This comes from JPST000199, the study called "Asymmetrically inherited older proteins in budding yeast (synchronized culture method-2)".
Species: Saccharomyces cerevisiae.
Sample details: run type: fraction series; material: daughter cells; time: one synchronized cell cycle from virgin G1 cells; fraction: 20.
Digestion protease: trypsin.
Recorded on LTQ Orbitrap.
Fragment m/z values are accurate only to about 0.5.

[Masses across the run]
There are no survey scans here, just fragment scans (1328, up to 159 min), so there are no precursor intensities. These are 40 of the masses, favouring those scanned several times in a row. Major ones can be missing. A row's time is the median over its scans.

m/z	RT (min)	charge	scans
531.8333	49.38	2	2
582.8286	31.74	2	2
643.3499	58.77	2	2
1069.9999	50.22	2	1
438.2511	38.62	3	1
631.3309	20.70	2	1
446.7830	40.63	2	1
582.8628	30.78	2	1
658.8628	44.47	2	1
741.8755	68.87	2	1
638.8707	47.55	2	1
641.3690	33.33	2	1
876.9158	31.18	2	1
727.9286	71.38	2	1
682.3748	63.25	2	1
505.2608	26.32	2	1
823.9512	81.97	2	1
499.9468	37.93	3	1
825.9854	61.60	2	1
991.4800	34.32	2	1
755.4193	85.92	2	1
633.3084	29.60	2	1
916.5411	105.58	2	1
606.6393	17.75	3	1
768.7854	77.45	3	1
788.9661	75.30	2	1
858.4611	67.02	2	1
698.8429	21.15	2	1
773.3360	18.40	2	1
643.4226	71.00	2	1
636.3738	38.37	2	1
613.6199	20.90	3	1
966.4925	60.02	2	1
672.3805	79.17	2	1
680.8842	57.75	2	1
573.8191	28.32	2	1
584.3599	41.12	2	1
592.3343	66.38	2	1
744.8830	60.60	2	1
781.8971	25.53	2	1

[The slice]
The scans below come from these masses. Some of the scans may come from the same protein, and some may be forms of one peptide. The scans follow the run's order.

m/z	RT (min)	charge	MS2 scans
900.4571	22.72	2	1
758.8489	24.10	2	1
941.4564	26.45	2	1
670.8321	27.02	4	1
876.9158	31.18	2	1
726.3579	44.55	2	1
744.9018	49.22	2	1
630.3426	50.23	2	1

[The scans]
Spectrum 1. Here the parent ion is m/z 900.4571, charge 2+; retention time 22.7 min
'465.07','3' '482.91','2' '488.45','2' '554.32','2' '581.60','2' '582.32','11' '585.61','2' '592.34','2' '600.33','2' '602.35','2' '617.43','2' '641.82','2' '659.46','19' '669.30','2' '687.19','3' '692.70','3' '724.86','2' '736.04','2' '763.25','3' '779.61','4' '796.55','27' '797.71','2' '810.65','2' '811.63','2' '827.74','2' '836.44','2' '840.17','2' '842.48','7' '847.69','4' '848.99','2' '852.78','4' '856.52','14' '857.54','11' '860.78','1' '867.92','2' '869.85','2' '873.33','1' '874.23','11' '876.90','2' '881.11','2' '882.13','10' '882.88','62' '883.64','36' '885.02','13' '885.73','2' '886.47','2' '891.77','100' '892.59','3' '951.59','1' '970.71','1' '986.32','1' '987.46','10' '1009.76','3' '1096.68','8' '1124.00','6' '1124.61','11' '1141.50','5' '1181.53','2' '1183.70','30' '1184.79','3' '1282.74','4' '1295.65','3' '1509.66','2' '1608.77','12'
Sequence: QNSSTVSSNVHGNTIVR, high
Source protein: Chromatin structure-remodeling complex protein RSC30 (RSC30, P38781)
Interpreted peaks:
| m/z | ion |
|---|---|
| 488.45 | y4 |
| 600.33 | b6-NH3 |
| 602.35 | y5 |
| 659.46 | y6 |
| 796.55 | y7 |
| 797.71 | y7 isotope |
| 891.77 | prec-H2O++ |
| 987.46 | b10-NH3 |
| 1009.76 | y9 |
| 1096.68 | y10 |
| 1124.61 | b11-NH3 |
| 1141.50 | b11 |
| 1183.70 | y11 |
| 1184.79 | y11 isotope |
| 1282.74 | y12 |
| 1295.65 | b13-NH3 |
| 1509.66 | b15-NH3 |
| 1608.77 | b16-NH3 |

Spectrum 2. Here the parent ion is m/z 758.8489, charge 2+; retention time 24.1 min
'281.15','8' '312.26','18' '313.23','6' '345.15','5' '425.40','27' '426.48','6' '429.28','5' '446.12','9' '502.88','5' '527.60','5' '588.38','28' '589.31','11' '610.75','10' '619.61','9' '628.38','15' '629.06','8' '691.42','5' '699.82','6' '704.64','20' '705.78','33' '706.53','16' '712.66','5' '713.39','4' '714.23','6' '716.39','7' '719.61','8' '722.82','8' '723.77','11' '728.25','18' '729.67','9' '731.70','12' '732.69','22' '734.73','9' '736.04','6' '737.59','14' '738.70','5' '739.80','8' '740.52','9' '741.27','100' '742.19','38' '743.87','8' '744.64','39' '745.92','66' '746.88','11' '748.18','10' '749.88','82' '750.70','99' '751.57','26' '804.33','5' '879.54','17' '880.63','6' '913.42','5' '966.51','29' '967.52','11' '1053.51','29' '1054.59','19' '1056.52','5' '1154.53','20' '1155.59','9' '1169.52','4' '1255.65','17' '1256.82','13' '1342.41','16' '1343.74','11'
Sequence: C(cam)TTTSSQYYIHR, high
Source protein: Stretch-activated cation channel MID1 (MID1, P41821)
Interpreted peaks:
| m/z | ion |
|---|---|
| 312.26 | y2 |
| 345.15 | b3-H2O |
| 425.40 | y3 |
| 426.48 | y3 isotope |
| 446.12 | b4-H2O |
| 527.60 | y8++ |
| 588.38 | y4 |
| 589.31 | y4 isotope |
| 628.38 | y10++ |
| 749.88 | prec-H2O++ |
| 750.70 | prec-NH3++ |
| 879.54 | y6 |
| 880.63 | y6 isotope |
| 966.51 | y7 |
| 967.52 | y7 isotope |
| 1053.51 | y8 |
| 1054.59 | y8 isotope |
| 1154.53 | y9 |
| 1155.59 | y9 isotope |
| 1255.65 | y10 |
| 1256.82 | y10 isotope |

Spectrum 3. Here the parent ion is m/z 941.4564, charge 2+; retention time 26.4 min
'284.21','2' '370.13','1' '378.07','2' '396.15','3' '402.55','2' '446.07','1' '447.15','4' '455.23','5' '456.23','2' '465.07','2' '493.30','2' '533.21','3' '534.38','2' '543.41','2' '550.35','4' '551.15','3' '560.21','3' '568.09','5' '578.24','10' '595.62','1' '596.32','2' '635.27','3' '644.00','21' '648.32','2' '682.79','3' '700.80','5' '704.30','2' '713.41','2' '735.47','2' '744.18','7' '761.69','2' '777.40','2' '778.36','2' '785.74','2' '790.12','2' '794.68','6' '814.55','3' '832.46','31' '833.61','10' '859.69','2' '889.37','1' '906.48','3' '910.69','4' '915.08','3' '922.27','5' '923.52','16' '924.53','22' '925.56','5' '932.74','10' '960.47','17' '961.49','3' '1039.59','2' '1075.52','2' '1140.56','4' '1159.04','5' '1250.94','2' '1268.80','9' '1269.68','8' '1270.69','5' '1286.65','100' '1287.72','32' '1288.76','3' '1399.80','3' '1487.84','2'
Sequence: MYTSIPNDKPGGSSQATK, high
Source protein: Chromatin modification-related protein EAF3 (EAF3, Q12432)
Interpreted peaks:
| m/z | ion |
|---|---|
| 378.07 | b3-H2O |
| 396.15 | b3 |
| 447.15 | y4 |
| 455.23 | a4 |
| 578.24 | b5-H2O |
| 596.32 | b5 |
| 644.00 | y13++ |
| 735.47 | y8 |
| 814.55 | y9-H2O |
| 832.46 | y9 |
| 833.61 | y9 isotope |
| 922.27 | b8 |
| 932.74 | prec-H2O++ |
| 960.47 | y10 |
| 961.49 | y10 isotope |
| 1075.52 | y11 |
| 1286.65 | y13 |
| 1287.72 | y13 isotope |
| 1399.80 | y14 |

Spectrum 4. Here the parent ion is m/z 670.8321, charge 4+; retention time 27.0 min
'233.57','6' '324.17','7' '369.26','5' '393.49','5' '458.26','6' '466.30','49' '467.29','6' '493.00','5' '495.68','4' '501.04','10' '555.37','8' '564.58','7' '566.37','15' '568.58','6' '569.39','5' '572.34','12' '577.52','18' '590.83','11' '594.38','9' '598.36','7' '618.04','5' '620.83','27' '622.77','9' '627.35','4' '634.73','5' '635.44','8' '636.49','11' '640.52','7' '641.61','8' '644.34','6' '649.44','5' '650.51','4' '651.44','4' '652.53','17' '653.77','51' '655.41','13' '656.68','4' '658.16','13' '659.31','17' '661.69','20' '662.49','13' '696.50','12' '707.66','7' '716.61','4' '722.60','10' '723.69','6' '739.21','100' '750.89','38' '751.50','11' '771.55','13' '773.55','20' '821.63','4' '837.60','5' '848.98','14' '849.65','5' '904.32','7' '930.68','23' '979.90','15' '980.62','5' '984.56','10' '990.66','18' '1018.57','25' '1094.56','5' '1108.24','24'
Sequence: HHQNMHYAPQQQPVYVQQPPPR, high
Source protein: Lipid-anchored plasma membrane protein CPP3 (CPP3, Q6Q5X2)
Interpreted peaks:
| m/z | ion |
|---|---|
| 369.26 | y3 |
| 466.30 | y4 |
| 467.29 | y4 isotope |
| 493.00 | y8++ |
| 566.37 | b14+++ |
| 590.83 | y10++ |
| 594.38 | y5 |
| 620.83 | b15+++ |
| 622.77 | b10++ |
| 653.77 | b16+++ |
| 696.50 | b17+++ |
| 739.21 | b18+++ |
| 750.89 | b12++ |
| 771.55 | b19+++ |
| 821.63 | y7 |
| 848.98 | b14++ |
| 930.68 | b15++ |
| 979.90 | b16++ |
| 984.56 | y8 |
| 1108.24 | b18++ |

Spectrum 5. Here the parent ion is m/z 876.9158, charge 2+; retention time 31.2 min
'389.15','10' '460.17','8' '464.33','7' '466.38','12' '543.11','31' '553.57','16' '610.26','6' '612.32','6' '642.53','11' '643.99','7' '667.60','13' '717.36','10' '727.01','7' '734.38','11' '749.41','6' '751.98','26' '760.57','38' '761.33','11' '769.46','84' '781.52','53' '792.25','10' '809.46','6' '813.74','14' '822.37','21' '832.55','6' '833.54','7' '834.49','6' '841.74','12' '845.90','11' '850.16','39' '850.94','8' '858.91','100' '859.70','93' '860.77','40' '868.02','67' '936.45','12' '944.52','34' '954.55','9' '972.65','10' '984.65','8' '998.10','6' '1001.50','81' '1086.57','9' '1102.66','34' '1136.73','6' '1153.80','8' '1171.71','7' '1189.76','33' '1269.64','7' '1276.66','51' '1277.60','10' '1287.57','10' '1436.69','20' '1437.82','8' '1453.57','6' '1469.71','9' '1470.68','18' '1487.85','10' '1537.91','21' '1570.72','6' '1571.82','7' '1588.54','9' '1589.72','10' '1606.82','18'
Sequence: SQTC(cam)SSTGYNNSSILK(+6), high
Source protein: Protein SBE22 (SBE22, P38814)
Interpreted peaks:
| m/z | ion |
|---|---|
| 460.17 | b4-NH3 |
| 466.38 | y4 |
| 553.57 | y5 |
| 667.60 | y6 |
| 734.38 | b7-H2O |
| 760.57 | y14-H2O++ |
| 769.46 | y14++ |
| 781.52 | y7 |
| 792.25 | b8-NH3 |
| 809.46 | b8 |
| 833.54 | y15++ |
| 868.02 | prec-H2O++ |
| 944.52 | y8 |
| 954.55 | b9-H2O |
| 972.65 | b9 |
| 984.65 | y9-NH3 |
| 1001.50 | y9 |
| 1086.57 | b10 |
| 1102.66 | y10 |
| 1171.71 | y11-H2O |
| 1189.76 | y11 |
| 1269.64 | b12-H2O |
| 1276.66 | y12 |
| 1277.60 | y12 isotope |
| 1287.57 | b12 |
| 1436.69 | y13 |
| 1437.82 | y13 isotope |
| 1469.71 | b14-H2O |
| 1470.68 | b14-NH3 |
| 1487.85 | b14 |
| 1537.91 | y14 |

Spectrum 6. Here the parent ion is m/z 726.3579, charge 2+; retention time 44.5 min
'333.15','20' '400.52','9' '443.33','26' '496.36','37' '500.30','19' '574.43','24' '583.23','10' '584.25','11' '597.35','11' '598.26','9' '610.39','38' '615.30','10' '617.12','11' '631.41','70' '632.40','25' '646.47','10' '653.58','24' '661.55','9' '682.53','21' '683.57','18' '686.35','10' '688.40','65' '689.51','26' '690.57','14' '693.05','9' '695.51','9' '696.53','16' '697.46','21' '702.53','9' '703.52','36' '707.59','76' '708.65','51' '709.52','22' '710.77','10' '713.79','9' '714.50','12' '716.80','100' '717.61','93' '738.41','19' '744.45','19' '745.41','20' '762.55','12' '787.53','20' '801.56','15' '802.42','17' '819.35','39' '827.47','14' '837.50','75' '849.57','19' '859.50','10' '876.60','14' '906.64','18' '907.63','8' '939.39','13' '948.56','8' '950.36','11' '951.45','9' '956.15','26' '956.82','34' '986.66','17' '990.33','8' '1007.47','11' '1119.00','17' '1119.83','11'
Sequence: no reliable match

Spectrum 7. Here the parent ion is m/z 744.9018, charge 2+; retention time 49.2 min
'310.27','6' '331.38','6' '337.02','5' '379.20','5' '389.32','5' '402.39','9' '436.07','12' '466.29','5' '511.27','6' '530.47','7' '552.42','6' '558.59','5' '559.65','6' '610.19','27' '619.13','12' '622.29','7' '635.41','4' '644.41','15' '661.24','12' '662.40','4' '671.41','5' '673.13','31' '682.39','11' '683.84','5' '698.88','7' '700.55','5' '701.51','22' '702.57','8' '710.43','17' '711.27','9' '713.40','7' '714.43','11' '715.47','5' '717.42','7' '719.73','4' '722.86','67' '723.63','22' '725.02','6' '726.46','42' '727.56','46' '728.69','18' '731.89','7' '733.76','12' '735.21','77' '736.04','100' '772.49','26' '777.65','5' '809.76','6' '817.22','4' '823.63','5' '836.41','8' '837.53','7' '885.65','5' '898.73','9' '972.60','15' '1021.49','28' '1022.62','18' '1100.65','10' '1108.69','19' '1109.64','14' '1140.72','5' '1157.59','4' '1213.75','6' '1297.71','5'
Sequence: QFIQSIQNQVQR, high
Source protein: Ribosome assembly 1 protein (RSA1, Q08932)
Interpreted peaks:
| m/z | ion |
|---|---|
| 389.32 | b3 |
| 402.39 | y3 |
| 530.47 | y4 |
| 644.41 | y5 |
| 700.55 | b6-NH3 |
| 717.42 | b6 |
| 736.04 | prec-H2O++ |
| 772.49 | y6 |
| 885.65 | y7 |
| 972.60 | y8 |
| 1100.65 | y9 |
| 1213.75 | y10 |
| 1297.71 | b11-NH3 |

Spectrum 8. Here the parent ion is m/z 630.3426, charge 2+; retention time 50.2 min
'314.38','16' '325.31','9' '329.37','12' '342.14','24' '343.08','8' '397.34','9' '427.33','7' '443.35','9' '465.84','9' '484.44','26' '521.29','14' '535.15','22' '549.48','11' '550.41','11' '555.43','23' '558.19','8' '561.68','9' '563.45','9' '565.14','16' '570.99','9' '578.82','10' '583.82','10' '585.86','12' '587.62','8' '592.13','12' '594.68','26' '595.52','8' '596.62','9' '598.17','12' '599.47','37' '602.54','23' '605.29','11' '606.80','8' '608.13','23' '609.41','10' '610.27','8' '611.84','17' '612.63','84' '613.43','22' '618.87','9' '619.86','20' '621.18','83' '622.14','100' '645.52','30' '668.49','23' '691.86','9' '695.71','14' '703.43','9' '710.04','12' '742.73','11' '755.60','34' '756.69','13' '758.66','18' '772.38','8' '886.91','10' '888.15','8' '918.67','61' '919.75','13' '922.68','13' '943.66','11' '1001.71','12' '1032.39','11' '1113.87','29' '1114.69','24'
Sequence: NNLYSLASHLK, high
Source protein: Poly(A) RNA polymerase protein 2 (PAP2, P53632)
Interpreted peaks:
| m/z | ion |
|---|---|
| 314.38 | a3 |
| 325.31 | b3-NH3 |
| 397.34 | y3 |
| 484.44 | y4 |
| 555.43 | y5 |
| 621.18 | prec-H2O++ |
| 668.49 | y6 |
| 755.60 | y7 |
| 756.69 | y7 isotope |
| 918.67 | y8 |
| 919.75 | y8 isotope |

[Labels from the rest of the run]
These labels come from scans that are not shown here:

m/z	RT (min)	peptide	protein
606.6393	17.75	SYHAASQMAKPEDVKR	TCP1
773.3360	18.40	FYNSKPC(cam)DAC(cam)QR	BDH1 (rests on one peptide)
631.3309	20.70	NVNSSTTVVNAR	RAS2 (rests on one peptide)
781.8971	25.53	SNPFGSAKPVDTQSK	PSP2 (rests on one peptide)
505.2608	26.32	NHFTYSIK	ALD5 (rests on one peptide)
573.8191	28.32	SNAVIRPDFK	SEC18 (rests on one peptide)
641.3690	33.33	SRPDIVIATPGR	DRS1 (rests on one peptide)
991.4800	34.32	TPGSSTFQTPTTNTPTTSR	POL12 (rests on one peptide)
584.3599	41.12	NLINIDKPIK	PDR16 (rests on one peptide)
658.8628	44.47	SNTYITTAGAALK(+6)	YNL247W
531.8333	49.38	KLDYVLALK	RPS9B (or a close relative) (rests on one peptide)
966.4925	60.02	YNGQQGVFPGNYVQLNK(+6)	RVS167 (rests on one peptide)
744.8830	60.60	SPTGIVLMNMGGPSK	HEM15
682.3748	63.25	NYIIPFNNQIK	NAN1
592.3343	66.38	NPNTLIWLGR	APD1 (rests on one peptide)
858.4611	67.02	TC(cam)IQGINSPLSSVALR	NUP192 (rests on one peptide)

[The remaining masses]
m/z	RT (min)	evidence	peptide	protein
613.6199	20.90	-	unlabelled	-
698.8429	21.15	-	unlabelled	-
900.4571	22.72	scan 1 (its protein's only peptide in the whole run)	QNSSTVSSNVHGNTIVR	RSC30 (rests on one peptide)
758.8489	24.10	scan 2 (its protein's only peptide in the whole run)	C(cam)TTTSSQYYIHR	MID1 (rests on one peptide)
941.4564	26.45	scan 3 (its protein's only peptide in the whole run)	MYTSIPNDKPGGSSQATK	EAF3 (rests on one peptide)
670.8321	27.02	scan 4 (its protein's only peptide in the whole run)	HHQNMHYAPQQQPVYVQQPPPR	CPP3 (rests on one peptide)
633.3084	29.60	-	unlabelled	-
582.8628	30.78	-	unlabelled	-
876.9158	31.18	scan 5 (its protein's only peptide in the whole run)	SQTC(cam)SSTGYNNSSILK(+6)	SBE22 (rests on one peptide)
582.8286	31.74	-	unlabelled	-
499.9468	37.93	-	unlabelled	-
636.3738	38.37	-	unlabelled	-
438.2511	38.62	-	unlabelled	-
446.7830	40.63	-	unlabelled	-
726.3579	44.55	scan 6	unlabelled	-
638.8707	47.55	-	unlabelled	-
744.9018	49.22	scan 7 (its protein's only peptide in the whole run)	QFIQSIQNQVQR	RSA1 (rests on one peptide)
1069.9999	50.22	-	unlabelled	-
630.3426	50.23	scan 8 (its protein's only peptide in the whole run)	NNLYSLASHLK	PAP2 (rests on one peptide)
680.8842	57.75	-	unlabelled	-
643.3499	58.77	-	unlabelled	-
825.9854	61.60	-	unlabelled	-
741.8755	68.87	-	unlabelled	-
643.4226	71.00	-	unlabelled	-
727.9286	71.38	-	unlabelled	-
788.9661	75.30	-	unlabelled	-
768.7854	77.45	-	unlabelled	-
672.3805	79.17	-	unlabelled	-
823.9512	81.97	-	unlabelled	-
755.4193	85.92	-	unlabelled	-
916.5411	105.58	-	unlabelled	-